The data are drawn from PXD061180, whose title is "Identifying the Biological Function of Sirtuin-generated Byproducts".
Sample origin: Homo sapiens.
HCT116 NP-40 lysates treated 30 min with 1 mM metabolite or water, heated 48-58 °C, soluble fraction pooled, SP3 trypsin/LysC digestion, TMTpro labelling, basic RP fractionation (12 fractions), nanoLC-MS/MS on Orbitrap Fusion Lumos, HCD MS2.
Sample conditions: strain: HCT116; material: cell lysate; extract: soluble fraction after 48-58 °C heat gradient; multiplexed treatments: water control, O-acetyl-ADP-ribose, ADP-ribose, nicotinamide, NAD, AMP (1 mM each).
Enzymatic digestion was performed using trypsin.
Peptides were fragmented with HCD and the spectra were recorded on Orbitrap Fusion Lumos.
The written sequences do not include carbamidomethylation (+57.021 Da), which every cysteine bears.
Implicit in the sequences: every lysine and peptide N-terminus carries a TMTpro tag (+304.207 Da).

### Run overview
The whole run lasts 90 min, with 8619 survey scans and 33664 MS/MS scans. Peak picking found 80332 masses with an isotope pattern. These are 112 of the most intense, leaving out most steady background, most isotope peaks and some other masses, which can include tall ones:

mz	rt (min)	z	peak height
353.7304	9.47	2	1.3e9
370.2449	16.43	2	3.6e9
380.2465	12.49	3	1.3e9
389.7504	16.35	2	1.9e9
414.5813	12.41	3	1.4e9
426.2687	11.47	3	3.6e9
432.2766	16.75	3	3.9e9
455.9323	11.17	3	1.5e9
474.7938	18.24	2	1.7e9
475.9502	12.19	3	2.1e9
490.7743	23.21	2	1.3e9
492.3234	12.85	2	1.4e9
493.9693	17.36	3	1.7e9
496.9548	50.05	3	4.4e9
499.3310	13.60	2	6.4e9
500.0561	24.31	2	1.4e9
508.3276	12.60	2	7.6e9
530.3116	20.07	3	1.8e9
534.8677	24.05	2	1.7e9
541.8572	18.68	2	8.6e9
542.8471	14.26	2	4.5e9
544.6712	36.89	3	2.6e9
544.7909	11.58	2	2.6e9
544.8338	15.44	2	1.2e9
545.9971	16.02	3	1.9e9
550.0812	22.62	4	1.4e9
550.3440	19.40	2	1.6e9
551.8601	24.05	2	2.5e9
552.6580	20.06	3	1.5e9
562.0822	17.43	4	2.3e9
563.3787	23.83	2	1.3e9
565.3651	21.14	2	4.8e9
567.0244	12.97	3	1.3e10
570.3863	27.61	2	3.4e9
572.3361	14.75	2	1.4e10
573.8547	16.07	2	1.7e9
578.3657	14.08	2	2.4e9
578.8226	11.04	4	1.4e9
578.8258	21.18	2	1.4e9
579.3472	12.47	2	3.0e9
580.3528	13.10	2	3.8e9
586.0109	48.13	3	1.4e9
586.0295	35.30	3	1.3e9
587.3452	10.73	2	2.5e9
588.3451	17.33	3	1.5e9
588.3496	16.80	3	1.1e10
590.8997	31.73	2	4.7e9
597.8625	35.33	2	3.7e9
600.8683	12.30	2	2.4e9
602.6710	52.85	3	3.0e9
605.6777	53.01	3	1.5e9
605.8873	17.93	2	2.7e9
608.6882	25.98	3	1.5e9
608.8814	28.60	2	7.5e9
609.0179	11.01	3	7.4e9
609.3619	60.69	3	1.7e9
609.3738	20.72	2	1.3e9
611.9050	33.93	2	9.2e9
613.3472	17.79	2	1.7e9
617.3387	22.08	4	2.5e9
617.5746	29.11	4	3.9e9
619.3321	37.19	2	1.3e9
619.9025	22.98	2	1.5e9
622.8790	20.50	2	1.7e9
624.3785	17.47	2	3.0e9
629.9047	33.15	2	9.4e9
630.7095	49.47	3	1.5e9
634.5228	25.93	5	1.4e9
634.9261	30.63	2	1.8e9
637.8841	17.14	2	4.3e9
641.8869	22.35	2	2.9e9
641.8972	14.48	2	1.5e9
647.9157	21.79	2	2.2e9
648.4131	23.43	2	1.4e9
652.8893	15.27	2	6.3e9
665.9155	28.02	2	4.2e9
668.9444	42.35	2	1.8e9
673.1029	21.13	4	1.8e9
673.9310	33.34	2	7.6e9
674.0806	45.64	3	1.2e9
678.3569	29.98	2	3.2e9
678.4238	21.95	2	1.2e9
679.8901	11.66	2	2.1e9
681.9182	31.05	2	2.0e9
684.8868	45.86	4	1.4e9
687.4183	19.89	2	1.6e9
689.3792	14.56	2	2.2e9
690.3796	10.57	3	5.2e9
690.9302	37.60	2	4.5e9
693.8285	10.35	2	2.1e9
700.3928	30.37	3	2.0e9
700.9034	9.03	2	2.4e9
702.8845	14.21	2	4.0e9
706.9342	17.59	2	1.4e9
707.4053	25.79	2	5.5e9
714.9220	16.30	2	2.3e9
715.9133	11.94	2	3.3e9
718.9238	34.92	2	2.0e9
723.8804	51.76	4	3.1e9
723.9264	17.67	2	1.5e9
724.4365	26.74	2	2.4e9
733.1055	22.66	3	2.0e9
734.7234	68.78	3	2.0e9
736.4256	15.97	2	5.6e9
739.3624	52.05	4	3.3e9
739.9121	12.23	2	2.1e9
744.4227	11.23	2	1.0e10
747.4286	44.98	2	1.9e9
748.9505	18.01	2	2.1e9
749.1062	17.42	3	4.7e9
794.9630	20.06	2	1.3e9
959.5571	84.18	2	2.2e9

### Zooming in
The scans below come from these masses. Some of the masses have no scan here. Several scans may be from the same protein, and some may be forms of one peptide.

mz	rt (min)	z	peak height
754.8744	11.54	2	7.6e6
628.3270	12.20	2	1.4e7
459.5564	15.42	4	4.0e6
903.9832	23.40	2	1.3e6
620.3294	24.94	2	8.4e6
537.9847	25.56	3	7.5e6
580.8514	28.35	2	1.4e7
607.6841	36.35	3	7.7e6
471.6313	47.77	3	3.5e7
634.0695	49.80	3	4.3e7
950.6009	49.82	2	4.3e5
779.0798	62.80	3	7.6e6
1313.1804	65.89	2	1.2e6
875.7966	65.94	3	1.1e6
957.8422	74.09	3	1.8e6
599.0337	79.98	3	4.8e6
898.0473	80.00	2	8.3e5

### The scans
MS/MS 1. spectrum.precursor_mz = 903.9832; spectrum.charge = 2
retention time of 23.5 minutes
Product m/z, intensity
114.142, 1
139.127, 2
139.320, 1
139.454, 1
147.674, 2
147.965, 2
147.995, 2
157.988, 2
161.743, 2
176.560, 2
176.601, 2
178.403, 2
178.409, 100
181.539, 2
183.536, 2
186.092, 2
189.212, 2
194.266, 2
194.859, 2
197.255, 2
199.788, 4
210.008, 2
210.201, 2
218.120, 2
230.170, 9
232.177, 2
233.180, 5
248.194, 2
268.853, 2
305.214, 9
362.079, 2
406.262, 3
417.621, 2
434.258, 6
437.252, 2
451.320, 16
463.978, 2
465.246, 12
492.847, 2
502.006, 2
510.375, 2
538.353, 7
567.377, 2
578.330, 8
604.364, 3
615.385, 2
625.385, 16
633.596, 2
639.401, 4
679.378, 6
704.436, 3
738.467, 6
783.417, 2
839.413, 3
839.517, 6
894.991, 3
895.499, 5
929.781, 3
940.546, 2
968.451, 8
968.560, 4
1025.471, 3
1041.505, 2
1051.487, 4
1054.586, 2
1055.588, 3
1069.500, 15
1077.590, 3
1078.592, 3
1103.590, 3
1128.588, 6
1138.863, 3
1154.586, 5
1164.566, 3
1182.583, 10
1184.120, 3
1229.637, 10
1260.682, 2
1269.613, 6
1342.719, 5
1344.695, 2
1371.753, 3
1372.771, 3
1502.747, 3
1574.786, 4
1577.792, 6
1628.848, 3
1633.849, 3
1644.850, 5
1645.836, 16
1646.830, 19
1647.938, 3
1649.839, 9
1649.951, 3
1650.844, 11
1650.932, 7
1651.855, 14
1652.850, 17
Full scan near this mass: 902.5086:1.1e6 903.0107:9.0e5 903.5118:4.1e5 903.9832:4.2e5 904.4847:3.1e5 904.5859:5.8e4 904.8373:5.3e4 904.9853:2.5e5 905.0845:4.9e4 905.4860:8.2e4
Interpretation: CLTCETISSK
Est. probability: 0.99
Runners-up: none in contention
Matched peaks:
- 305.214: cleaved tag
- 437.252: a1
- 451.320: y1
- 465.246: b1
- 538.353: y2
- 578.330: b2
- 625.385: y3
- 679.378: b3
- 738.467: y4
- 839.413: b4
- 839.517: y5
- 968.451: b5
- 968.560: y6
- 1041.505: a6
- 1051.487: b6-H2O
- 1069.500: b6
- 1128.588: y7
- 1154.586: a7
- 1164.566: b7-H2O
- 1182.583: b7
- 1229.637: y8
- 1269.613: b8
- 1342.719: y9

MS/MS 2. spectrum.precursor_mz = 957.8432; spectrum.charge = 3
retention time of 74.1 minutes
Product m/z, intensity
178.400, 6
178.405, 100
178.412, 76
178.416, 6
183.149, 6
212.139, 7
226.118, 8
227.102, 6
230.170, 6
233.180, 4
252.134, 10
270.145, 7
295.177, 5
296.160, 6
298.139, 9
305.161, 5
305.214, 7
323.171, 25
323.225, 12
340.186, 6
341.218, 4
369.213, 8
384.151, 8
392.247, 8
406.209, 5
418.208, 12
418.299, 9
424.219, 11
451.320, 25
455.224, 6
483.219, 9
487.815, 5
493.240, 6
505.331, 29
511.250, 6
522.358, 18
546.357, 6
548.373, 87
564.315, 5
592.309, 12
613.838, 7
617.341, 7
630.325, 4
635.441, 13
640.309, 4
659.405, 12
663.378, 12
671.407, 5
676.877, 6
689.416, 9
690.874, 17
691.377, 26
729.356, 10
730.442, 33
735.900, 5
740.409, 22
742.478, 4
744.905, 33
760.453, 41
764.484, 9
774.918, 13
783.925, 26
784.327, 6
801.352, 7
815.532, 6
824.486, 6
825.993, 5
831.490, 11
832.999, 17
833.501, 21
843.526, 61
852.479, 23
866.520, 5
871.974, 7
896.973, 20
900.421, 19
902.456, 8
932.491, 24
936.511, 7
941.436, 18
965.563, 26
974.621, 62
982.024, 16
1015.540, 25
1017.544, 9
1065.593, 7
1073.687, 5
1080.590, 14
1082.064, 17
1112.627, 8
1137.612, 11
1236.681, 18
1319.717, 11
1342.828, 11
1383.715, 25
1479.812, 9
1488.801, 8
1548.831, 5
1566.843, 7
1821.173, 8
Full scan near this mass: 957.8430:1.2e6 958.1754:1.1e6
Interpretation: SLPSYLN(deam)GVM(ox)PPTQSFAPDPK
Est. probability: 0.99
Runners-up: none in contention
Matched peaks:
- 296.160: int. PPT
- 305.214: cleaved tag
- 392.247: b1
- 424.219: int. PPTQ
- 451.320: y1
- 505.331: b2
- 511.250: int. PPTQS
- 548.373: y2
- 671.407: b4-H2O
- 689.416: b4
- 735.900: y11-H2O++
- 744.905: y11++
- 760.453: y4
- 824.486: a5
- 831.490: y5
- 852.479: b5
- 936.511: prec-CH4SO+++
- 965.563: b6
- 1065.593: y7
- 1080.590: b7
- 1137.612: b8
- 1236.681: b9
- 1319.717: b10-CH4SO
- 1383.715: b10
- 1488.801: y11

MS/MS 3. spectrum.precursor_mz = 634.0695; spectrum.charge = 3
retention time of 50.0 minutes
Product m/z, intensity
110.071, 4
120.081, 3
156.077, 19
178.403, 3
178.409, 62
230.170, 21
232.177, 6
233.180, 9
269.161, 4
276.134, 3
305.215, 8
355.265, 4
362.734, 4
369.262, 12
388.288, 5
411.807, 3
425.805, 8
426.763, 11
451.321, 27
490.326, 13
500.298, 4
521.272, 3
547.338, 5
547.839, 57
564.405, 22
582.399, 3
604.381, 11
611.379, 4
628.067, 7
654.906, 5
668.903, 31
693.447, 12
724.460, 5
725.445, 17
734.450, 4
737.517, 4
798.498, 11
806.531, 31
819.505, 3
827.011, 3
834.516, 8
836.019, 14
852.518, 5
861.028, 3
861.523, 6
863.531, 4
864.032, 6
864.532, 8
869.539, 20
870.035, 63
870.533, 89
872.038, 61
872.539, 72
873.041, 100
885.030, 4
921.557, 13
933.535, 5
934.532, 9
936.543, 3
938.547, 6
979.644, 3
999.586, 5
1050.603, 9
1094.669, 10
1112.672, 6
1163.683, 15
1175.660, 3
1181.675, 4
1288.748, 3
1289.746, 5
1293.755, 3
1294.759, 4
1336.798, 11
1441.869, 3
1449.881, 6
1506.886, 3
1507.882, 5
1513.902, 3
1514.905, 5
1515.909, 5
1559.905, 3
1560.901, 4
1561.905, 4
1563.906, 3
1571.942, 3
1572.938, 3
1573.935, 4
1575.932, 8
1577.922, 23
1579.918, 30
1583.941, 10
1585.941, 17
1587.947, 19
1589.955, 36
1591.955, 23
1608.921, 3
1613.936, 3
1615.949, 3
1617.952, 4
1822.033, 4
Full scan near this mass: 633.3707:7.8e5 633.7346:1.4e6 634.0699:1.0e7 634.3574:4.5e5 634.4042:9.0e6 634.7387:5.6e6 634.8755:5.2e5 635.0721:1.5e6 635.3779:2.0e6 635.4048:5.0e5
Interpretation: KLEDLELK
Est. probability: 0.99
Runners-up: none in contention
Matched peaks:
- 305.215: cleaved tag
- 369.262: b1++
- 425.805: b2++
- 451.321: y1
- 490.326: b3++
- 547.839: b4++
- 564.405: y2
- 604.381: b5++
- 628.067: prec-H2O+++
- 668.903: b6++
- 693.447: y3
- 725.445: b7++
- 737.517: b1
- 806.531: y4
- 921.557: y5
- 979.644: b3
- 1050.603: y6
- 1094.669: b4
- 1163.683: y7
- 1336.798: b6
- 1449.881: b7

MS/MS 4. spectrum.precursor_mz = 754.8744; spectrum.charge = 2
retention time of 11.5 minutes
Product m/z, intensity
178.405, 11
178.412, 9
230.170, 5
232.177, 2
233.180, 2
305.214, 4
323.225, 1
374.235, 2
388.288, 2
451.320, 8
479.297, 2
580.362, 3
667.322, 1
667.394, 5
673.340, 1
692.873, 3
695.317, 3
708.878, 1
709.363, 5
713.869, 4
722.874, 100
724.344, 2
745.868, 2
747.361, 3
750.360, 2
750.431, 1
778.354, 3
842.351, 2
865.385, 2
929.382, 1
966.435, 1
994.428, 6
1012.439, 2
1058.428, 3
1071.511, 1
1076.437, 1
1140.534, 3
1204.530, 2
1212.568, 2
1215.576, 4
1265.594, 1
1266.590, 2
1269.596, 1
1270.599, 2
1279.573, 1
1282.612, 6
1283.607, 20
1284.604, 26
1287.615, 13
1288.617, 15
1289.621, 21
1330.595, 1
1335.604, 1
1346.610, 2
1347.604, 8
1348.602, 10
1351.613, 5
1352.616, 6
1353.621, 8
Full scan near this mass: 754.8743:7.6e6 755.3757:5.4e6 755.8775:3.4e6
Interpretation: no confident match

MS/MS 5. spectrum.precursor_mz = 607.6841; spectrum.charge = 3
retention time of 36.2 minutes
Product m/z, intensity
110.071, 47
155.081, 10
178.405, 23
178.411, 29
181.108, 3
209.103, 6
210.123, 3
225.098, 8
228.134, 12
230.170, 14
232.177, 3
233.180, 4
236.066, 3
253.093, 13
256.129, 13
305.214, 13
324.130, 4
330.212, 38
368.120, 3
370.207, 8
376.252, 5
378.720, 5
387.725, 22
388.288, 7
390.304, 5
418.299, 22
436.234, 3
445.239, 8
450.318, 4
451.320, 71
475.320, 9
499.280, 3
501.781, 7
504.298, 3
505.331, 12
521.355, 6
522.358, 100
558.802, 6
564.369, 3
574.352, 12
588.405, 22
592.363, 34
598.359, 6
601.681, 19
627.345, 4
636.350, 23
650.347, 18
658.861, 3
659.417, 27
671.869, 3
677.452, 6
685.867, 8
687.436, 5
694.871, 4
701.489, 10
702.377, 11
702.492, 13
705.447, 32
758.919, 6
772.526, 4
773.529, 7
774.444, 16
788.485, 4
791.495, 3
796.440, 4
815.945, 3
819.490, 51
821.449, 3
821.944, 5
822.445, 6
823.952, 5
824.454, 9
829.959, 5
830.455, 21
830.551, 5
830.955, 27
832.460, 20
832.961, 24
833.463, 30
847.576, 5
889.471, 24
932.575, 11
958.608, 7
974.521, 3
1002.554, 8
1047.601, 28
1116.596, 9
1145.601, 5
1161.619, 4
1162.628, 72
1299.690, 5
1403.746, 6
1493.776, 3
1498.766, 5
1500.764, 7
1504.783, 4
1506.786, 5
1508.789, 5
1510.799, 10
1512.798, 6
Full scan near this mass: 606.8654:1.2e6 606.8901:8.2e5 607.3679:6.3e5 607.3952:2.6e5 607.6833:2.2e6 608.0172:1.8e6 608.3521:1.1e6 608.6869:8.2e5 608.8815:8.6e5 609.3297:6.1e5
Interpretation: LSSLNLDDHAK
Est. probability: 0.99
Runners-up: none in contention
Matched peaks:
- 110.071: imm. H
- 181.108: int. HA-CO
- 209.103: int. HA
- 225.098: int. DH-CO
- 228.134: int. LN
- 253.093: int. DH
- 305.214: cleaved tag
- 324.130: int. DHA
- 330.212: y3++
- 368.120: int. DDH
- 378.720: y4-H2O++
- 387.725: y4++
- 390.304: a1
- 418.299: b1
- 436.234: y5-H2O++
- 445.239: y5++
- 451.320: y1
- 501.781: y6++
- 505.331: b2
- 522.358: y2
- 558.802: y7++
- 564.369: a3
- 574.352: b3-H2O
- 592.363: b3
- 601.681: prec-H2O+++
- 650.347: b9++
- 658.861: y9++
- 659.417: y3
- 677.452: a4
- 685.867: b10++
- 687.436: b4-H2O
- 702.377: y10++
- 705.447: b4
- 774.444: y4
- 791.495: a5
- 819.490: b5
- 889.471: y5
- 932.575: b6
- 1002.554: y6
- 1047.601: b7
- 1116.596: y7
- 1145.601: b8-NH3
- 1162.628: b8
- 1299.690: b9
- 1403.746: y10

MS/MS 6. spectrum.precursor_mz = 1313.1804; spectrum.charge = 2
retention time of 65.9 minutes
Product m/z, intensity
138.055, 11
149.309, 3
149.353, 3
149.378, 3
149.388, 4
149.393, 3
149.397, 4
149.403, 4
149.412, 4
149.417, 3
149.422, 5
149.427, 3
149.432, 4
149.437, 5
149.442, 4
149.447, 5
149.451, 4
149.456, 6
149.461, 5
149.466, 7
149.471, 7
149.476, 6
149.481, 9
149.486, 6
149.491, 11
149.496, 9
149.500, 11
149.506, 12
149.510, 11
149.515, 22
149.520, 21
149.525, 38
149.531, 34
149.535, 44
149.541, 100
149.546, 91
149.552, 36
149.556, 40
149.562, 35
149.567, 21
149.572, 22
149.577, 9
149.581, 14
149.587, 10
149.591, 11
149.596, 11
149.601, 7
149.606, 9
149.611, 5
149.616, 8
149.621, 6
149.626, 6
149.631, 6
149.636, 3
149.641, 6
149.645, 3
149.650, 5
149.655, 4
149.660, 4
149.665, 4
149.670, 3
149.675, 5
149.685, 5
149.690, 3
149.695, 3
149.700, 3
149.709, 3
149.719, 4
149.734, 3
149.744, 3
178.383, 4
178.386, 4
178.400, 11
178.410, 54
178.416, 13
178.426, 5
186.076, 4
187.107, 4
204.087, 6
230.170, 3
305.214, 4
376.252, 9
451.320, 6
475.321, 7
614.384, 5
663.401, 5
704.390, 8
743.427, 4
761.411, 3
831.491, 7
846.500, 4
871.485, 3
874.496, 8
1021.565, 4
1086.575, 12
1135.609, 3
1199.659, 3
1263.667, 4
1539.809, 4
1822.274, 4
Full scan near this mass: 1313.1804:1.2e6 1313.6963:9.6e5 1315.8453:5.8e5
Interpretation: AVNDGLFNQYISQQEYK
Est. probability: 0.90
Runners-up: none in contention
Matched peaks:
- 305.214: cleaved tag
- 376.252: b1
- 451.320: y1
- 475.321: b2
- 614.384: y2
- 704.390: b4
- 743.427: y3
- 761.411: b5
- 846.500: a6
- 871.485: y4
- 874.496: b6
- 1021.565: b7
- 1086.575: y6
- 1135.609: b8
- 1199.659: y7
- 1263.667: b9
- 1539.809: b11

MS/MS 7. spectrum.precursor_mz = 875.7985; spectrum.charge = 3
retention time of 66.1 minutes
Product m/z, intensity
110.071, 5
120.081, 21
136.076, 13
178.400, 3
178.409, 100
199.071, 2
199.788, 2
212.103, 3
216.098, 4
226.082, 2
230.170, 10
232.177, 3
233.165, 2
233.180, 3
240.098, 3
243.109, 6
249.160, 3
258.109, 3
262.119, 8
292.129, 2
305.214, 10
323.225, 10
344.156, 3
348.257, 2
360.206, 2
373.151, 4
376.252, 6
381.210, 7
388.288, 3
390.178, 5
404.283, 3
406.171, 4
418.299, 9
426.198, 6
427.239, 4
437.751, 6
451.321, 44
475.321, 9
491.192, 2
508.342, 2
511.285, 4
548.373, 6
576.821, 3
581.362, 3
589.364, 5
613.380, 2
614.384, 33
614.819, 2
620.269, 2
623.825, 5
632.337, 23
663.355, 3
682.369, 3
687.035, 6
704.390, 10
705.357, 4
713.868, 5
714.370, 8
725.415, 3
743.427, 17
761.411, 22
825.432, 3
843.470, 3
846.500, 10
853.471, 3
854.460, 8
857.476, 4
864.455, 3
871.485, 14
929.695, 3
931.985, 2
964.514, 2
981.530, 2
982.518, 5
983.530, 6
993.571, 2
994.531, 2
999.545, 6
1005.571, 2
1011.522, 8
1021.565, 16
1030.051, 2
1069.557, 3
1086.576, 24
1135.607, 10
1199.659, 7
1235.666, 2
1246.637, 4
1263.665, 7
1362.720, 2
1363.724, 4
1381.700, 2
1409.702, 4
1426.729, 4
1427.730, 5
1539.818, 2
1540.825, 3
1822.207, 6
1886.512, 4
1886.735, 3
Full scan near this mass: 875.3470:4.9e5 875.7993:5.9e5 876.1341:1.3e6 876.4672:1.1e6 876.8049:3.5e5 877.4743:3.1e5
The same neutral mass as scan 6, in a different charge state and at about the same time. Recurring here: scan 6's b9, b11, y1, y2, y3, y4, y6 and y7.
Interpretation: AVNDGLFNQYISQQEYK
Est. probability: 0.99
Runners-up: none in contention
Matched peaks:
- 120.081: imm. F
- 136.076: imm. Y
- 216.098: int. SQ
- 240.098: int. QE-H2O
- 243.109: int. NQ
- 258.109: int. QE
- 262.119: int. FN
- 292.129: int. QY
- 305.214: cleaved tag
- 344.156: int. SQQ
- 348.257: a1
- 376.252: b1
- 390.178: int. FNQ
- 406.171: int. NQY
- 427.239: y4-H2O++
- 451.321: y1
- 475.321: b2
- 589.364: b3
- 614.384: y2
- 704.390: b4
- 725.415: y3-H2O
- 743.427: y3
- 761.411: b5
- 853.471: y4-H2O
- 854.460: y4-NH3
- 857.476: b6-NH3
- 871.485: y4
- 981.530: y5-H2O
- 982.518: y5-NH3
- 983.530: y5-NH3 13C
- 993.571: a7
- 999.545: y5
- 1021.565: b7
- 1069.557: y6-NH3
- 1086.576: y6
- 1135.607: b8
- 1199.659: y7
- 1235.666: a9
- 1246.637: b9-NH3
- 1263.665: b9
- 1362.720: y8
- 1409.702: b10-NH3
- 1426.729: b10
- 1427.730: b10 13C
- 1539.818: b11
- 1540.825: b11 13C

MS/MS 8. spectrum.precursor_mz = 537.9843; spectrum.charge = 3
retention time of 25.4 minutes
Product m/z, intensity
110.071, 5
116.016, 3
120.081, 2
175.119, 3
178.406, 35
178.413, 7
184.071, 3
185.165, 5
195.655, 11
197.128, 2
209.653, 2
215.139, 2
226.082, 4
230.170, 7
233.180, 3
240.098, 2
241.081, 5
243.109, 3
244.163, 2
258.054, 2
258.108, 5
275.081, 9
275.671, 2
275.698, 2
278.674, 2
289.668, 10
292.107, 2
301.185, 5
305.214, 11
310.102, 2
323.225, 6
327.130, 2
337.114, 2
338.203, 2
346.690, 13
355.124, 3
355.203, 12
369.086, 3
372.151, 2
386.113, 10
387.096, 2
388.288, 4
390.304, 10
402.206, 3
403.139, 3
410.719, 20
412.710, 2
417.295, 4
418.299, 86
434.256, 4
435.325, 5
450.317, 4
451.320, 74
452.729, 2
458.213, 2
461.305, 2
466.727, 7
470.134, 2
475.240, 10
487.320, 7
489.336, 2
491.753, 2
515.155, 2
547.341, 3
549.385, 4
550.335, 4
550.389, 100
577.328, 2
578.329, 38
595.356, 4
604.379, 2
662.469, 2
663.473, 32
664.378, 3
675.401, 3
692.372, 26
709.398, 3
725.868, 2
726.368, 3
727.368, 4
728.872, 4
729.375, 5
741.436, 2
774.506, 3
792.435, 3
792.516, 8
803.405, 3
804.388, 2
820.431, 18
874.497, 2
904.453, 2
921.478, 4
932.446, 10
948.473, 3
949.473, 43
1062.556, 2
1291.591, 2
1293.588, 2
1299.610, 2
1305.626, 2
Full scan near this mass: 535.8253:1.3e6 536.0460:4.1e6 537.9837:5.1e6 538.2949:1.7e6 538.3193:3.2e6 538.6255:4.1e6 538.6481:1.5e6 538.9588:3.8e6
Interpretation: ICNQEIVK
Est. probability: 0.99
Runners-up: none in contention
Matched peaks:
- 240.098: int. QE-H2O
- 243.109: int. NQ
- 258.108: int. QE
- 275.081: int. CN
- 275.698: y2++
- 305.214: cleaved tag
- 372.151: int. NQE
- 390.304: a1
- 403.139: int. CNQ
- 418.299: b1
- 451.320: y1
- 550.335: a2
- 550.389: y2
- 578.329: b2
- 663.473: y3
- 664.378: a3
- 692.372: b3
- 774.506: y4-H2O
- 792.435: a4
- 792.516: y4
- 803.405: b4-NH3
- 820.431: b4
- 921.478: a5
- 932.446: b5-NH3
- 949.473: b5
- 1062.556: b6

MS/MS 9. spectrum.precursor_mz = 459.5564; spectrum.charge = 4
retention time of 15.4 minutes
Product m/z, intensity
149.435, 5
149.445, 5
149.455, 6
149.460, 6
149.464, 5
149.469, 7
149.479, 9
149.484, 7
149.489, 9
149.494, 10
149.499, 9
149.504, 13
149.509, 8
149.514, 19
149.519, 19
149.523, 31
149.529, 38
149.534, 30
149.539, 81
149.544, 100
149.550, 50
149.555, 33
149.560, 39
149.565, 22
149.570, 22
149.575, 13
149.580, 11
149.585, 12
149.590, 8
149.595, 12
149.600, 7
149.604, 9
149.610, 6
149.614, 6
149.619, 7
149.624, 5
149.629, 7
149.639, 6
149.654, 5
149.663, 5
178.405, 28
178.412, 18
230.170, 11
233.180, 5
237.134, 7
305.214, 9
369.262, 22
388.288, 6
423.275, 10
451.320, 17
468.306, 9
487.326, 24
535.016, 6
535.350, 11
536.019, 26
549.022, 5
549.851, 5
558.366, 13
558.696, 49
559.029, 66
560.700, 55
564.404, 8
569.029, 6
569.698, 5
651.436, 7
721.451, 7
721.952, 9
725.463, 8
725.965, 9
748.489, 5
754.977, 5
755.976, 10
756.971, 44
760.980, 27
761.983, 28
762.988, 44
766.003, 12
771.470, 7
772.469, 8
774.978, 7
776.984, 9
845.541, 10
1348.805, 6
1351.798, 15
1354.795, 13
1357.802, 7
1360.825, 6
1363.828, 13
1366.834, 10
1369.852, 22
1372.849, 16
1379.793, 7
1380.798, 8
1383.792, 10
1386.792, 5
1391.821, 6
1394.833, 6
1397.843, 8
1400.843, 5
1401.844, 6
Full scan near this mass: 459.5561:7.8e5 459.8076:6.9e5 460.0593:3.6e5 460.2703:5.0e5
Interpretation: KPRPPSLK
Est. probability: 0.90
Runners-up: none in contention
Matched peaks:
- 305.214: cleaved tag
- 369.262: b1++
- 423.275: y5++
- 451.320: y1
- 487.326: b3-NH3++
- 549.851: y7++
- 564.404: y2
- 651.436: y3
- 748.489: y4
- 845.541: y5

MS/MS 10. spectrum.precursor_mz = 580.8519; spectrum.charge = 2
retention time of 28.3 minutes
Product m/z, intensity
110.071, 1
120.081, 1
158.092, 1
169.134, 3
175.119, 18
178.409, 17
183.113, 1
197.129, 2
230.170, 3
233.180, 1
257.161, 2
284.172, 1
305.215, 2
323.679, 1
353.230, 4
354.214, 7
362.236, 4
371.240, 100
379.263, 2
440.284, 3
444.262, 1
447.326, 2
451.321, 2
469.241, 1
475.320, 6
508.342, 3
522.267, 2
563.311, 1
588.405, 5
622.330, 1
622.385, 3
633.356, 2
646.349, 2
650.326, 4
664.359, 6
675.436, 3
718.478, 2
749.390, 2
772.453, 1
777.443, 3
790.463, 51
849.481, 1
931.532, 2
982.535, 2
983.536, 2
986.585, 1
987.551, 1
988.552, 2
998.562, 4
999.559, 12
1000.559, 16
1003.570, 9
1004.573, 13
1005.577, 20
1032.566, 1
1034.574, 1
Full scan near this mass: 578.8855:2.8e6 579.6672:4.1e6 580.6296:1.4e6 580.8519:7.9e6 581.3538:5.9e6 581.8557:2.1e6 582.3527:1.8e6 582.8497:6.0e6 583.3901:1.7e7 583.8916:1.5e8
Interpretation: GLLSDPVR
Est. probability: 0.99
Runners-up: none in contention
Matched peaks:
- 158.092: y1-NH3
- 169.134: int. PV-CO
- 175.119: y1
- 197.129: int. PV
- 257.161: y2-NH3
- 305.215: cleaved tag
- 353.230: y3-H2O
- 354.214: y3-NH3
- 362.236: b1
- 371.240: y3
- 447.326: a2
- 469.241: y4-NH3
- 475.320: b2
- 588.405: b3
- 675.436: b4
- 772.453: b5-H2O
- 790.463: b5
- 986.585: b7

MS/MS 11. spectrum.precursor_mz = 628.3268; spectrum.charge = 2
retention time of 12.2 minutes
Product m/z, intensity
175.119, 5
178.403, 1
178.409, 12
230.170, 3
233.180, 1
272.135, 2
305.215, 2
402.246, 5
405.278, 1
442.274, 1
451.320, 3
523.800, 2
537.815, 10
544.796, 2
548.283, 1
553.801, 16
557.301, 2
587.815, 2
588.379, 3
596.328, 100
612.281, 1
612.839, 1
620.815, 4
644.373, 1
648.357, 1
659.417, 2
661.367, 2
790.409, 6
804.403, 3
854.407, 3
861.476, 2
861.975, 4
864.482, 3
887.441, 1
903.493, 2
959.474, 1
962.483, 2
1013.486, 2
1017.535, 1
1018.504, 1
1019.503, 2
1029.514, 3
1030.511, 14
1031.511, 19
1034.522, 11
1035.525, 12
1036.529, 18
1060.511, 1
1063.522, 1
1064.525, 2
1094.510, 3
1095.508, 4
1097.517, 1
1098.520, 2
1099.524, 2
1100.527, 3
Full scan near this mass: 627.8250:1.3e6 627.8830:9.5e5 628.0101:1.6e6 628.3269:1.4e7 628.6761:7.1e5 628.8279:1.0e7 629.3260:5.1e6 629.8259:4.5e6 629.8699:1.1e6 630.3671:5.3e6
Interpretation: M(ox)CIDIQR
Est. probability: 0.90
Runners-up: none in contention
Matched peaks:
- 175.119: y1
- 305.215: cleaved tag
- 548.283: b2-CH4SO
- 596.328: prec-CH4SO++
- 612.281: b2
- 644.373: y5
- 661.367: b3-CH4SO
- 804.403: y6
- 1017.535: b6-CH4SO
- 1063.522: b6-H2O
- 1064.525: b6-NH3

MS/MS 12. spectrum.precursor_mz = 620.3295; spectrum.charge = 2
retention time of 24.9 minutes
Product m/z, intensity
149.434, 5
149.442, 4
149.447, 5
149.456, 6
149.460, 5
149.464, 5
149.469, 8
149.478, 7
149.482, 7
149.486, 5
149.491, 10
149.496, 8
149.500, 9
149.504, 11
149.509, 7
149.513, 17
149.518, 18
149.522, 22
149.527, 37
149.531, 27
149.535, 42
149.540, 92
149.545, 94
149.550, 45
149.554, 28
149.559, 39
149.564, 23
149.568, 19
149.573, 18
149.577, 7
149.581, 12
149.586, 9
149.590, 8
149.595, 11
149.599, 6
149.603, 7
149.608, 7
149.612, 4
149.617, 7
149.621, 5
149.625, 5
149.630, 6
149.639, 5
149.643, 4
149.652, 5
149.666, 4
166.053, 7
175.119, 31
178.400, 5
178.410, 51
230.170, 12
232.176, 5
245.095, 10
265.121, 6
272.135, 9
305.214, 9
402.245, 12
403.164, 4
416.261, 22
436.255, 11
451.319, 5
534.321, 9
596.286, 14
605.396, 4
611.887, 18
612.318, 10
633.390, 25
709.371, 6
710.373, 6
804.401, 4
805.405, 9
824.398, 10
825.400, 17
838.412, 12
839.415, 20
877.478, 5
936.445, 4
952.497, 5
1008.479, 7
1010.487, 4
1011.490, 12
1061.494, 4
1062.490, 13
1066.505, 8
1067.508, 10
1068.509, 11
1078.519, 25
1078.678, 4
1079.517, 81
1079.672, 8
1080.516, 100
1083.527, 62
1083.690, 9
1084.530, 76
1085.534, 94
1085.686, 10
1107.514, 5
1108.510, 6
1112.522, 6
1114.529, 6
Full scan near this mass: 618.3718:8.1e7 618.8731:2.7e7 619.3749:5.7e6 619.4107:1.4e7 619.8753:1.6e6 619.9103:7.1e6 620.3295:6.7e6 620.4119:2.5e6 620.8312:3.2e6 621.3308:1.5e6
Compared with scan 11, the neutral mass is about 15.99 Da lighter. The peaks in common include scan 11's y1 and y6. Moved by the same mass: scan 11's b2 to 596.286.
Interpretation: MCIDIQR
Est. probability: 0.85
Runners-up: none of these - 0.15
Matched peaks:
- 175.119: y1
- 305.214: cleaved tag
- 416.261: y3
- 436.255: b1
- 596.286: b2
- 709.371: b3
- 804.401: y6
- 824.398: b4

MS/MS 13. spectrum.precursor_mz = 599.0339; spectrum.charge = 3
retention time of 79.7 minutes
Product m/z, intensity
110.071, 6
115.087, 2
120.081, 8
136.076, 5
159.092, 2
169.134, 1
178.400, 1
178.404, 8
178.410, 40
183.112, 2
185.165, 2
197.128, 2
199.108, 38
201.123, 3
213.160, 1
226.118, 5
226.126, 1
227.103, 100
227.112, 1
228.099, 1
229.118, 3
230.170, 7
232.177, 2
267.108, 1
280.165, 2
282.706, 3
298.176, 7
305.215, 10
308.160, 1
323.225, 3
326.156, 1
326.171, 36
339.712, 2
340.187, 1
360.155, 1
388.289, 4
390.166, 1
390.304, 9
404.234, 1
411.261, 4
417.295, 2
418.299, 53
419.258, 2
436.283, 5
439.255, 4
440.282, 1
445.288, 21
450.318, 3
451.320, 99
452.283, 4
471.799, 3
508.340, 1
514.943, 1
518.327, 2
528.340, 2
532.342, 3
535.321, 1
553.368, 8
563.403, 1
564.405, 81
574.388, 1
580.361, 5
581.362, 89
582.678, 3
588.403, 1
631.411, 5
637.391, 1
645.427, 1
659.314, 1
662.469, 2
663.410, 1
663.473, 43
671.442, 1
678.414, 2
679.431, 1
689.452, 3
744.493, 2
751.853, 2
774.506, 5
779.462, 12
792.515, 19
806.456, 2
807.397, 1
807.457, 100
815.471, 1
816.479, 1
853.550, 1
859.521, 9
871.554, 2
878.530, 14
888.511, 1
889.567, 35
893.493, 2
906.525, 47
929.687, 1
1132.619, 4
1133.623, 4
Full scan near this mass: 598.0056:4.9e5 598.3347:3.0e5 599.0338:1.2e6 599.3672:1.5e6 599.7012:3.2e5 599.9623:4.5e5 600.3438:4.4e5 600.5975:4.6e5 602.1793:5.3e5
Interpretation: LYPEVPEVLK
Est. probability: 0.99
Runners-up: none in contention
Matched peaks:
- 136.076: imm. Y
- 169.134: int. VP-CO
- 185.165: int. VL-CO
- 197.128: int. VP
- 199.108: int. PE-CO
- 201.123: int. EV-CO
- 213.160: int. VL
- 227.103: int. PE
- 229.118: int. EV
- 282.706: y2++
- 305.215: cleaved tag
- 308.160: int. PEV-H2O
- 326.171: int. PEV
- 390.166: int. YPE
- 390.304: a1
- 418.299: b1
- 436.283: y5-H2O++
- 439.255: int. PEVL
- 445.288: y5++
- 451.320: y1
- 553.368: a2
- 564.405: y2
- 581.362: b2
- 663.473: y3
- 678.414: b3
- 774.506: y4-H2O
- 779.462: a4
- 792.515: y4
- 807.457: b4
- 871.554: y5-H2O
- 878.530: a5
- 888.511: b5-H2O
- 889.567: y5
- 906.525: b5
- 1132.619: b7
- 1133.623: b7 13C

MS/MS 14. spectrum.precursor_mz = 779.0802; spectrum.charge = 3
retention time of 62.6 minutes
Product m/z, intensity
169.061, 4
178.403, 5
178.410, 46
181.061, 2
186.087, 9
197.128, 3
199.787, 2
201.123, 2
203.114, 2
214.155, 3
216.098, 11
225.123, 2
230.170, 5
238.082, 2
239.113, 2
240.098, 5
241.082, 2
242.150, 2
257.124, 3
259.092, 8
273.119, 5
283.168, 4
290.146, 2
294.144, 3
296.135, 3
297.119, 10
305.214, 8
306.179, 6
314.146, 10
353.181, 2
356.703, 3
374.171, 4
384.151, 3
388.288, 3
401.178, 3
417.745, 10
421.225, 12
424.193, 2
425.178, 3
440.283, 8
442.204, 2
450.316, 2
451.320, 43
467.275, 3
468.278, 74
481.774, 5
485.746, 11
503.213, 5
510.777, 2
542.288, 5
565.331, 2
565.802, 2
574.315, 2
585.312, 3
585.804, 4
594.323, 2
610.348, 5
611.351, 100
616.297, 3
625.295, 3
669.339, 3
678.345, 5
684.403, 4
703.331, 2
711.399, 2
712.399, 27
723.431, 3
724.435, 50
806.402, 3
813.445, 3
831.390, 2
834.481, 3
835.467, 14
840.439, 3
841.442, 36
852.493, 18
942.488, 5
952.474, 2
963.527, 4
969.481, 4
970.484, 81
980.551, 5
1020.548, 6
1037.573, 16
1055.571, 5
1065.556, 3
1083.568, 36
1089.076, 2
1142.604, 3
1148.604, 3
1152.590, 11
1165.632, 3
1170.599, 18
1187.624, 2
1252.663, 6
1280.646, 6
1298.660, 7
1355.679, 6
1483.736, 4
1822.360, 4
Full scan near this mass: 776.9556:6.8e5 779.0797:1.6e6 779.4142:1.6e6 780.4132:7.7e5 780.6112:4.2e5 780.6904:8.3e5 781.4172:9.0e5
Interpretation: YPFEELSQGQQLCK
Est. probability: 0.99
Runners-up: none in contention
Matched peaks:
- 186.087: int. QG
- 201.123: int. LS
- 214.155: int. QL-CO
- 216.098: int. SQ
- 241.082: int. EE-H2O
- 242.150: int. QL
- 257.124: int. QQ
- 259.092: int. EE
- 273.119: int. SQG
- 305.214: cleaved tag
- 306.179: y2++
- 314.146: int. QGQ
- 374.171: int. PFE
- 401.178: int. SQGQ
- 440.283: a1
- 442.204: int. QGQQ
- 451.320: y1
- 468.278: b1
- 503.213: int. PFEE
- 510.777: y6-NH3++
- 565.331: b2
- 594.323: y2-NH3
- 611.351: y2
- 616.297: int. PFEEL
- 684.403: a3
- 703.331: int. PFEELS
- 712.399: b3
- 724.435: y3
- 813.445: a4
- 834.481: y4-H2O
- 835.467: y4-NH3
- 841.442: b4
- 852.493: y4
- 942.488: a5
- 952.474: b5-H2O
- 963.527: y5-NH3
- 970.484: b5
- 980.551: y5
- 1020.548: y6-NH3
- 1037.573: y6
- 1055.571: a6
- 1065.556: b6-H2O
- 1083.568: b6
- 1142.604: a7
- 1148.604: y7-NH3
- 1152.590: b7-H2O
- 1165.632: y7
- 1170.599: b7
- 1252.663: y8
- 1280.646: b8-H2O
- 1298.660: b8
- 1355.679: b9
- 1483.736: b10

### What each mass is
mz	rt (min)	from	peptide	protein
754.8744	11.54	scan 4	unassigned	-
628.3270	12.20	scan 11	M(ox)CIDIQR	MKLN1
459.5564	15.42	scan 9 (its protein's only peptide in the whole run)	KPRPPSLK	TACC2 (rests on one peptide)
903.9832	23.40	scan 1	CLTCETISSK	USP12
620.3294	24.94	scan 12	MCIDIQR	MKLN1
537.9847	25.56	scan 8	ICNQEIVK	BNIP1
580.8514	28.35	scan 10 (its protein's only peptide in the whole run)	GLLSDPVR	GPAA1 (rests on one peptide)
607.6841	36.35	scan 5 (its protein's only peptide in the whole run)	LSSLNLDDHAK	MRPS35 (rests on one peptide)
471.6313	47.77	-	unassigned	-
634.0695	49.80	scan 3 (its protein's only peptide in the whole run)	KLEDLELK	PPP2R5E (rests on one peptide)
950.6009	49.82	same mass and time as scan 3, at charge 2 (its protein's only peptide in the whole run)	KLEDLELK	PPP2R5E (rests on one peptide)
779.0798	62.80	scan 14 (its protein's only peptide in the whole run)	YPFEELSQGQQLCK	FAM76B (rests on one peptide)
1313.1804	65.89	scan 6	AVNDGLFNQYISQQEYK	MKLN1
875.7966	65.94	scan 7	AVNDGLFNQYISQQEYK	MKLN1
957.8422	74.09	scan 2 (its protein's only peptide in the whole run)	SLPSYLN(deam)GVM(ox)PPTQSFAPDPK	ERRFI1 (rests on one peptide)
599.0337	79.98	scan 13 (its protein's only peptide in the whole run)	LYPEVPEVLK	MDP1 (rests on one peptide)
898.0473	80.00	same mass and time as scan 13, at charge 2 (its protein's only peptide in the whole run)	LYPEVPEVLK	MDP1 (rests on one peptide)

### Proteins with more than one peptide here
- Scans 6, 7, 11 and 12: 2 peptides of Muskelin (MKLN1, Q9UL63). These scans cover residues 232-248 and 331-337 of its 735 residues.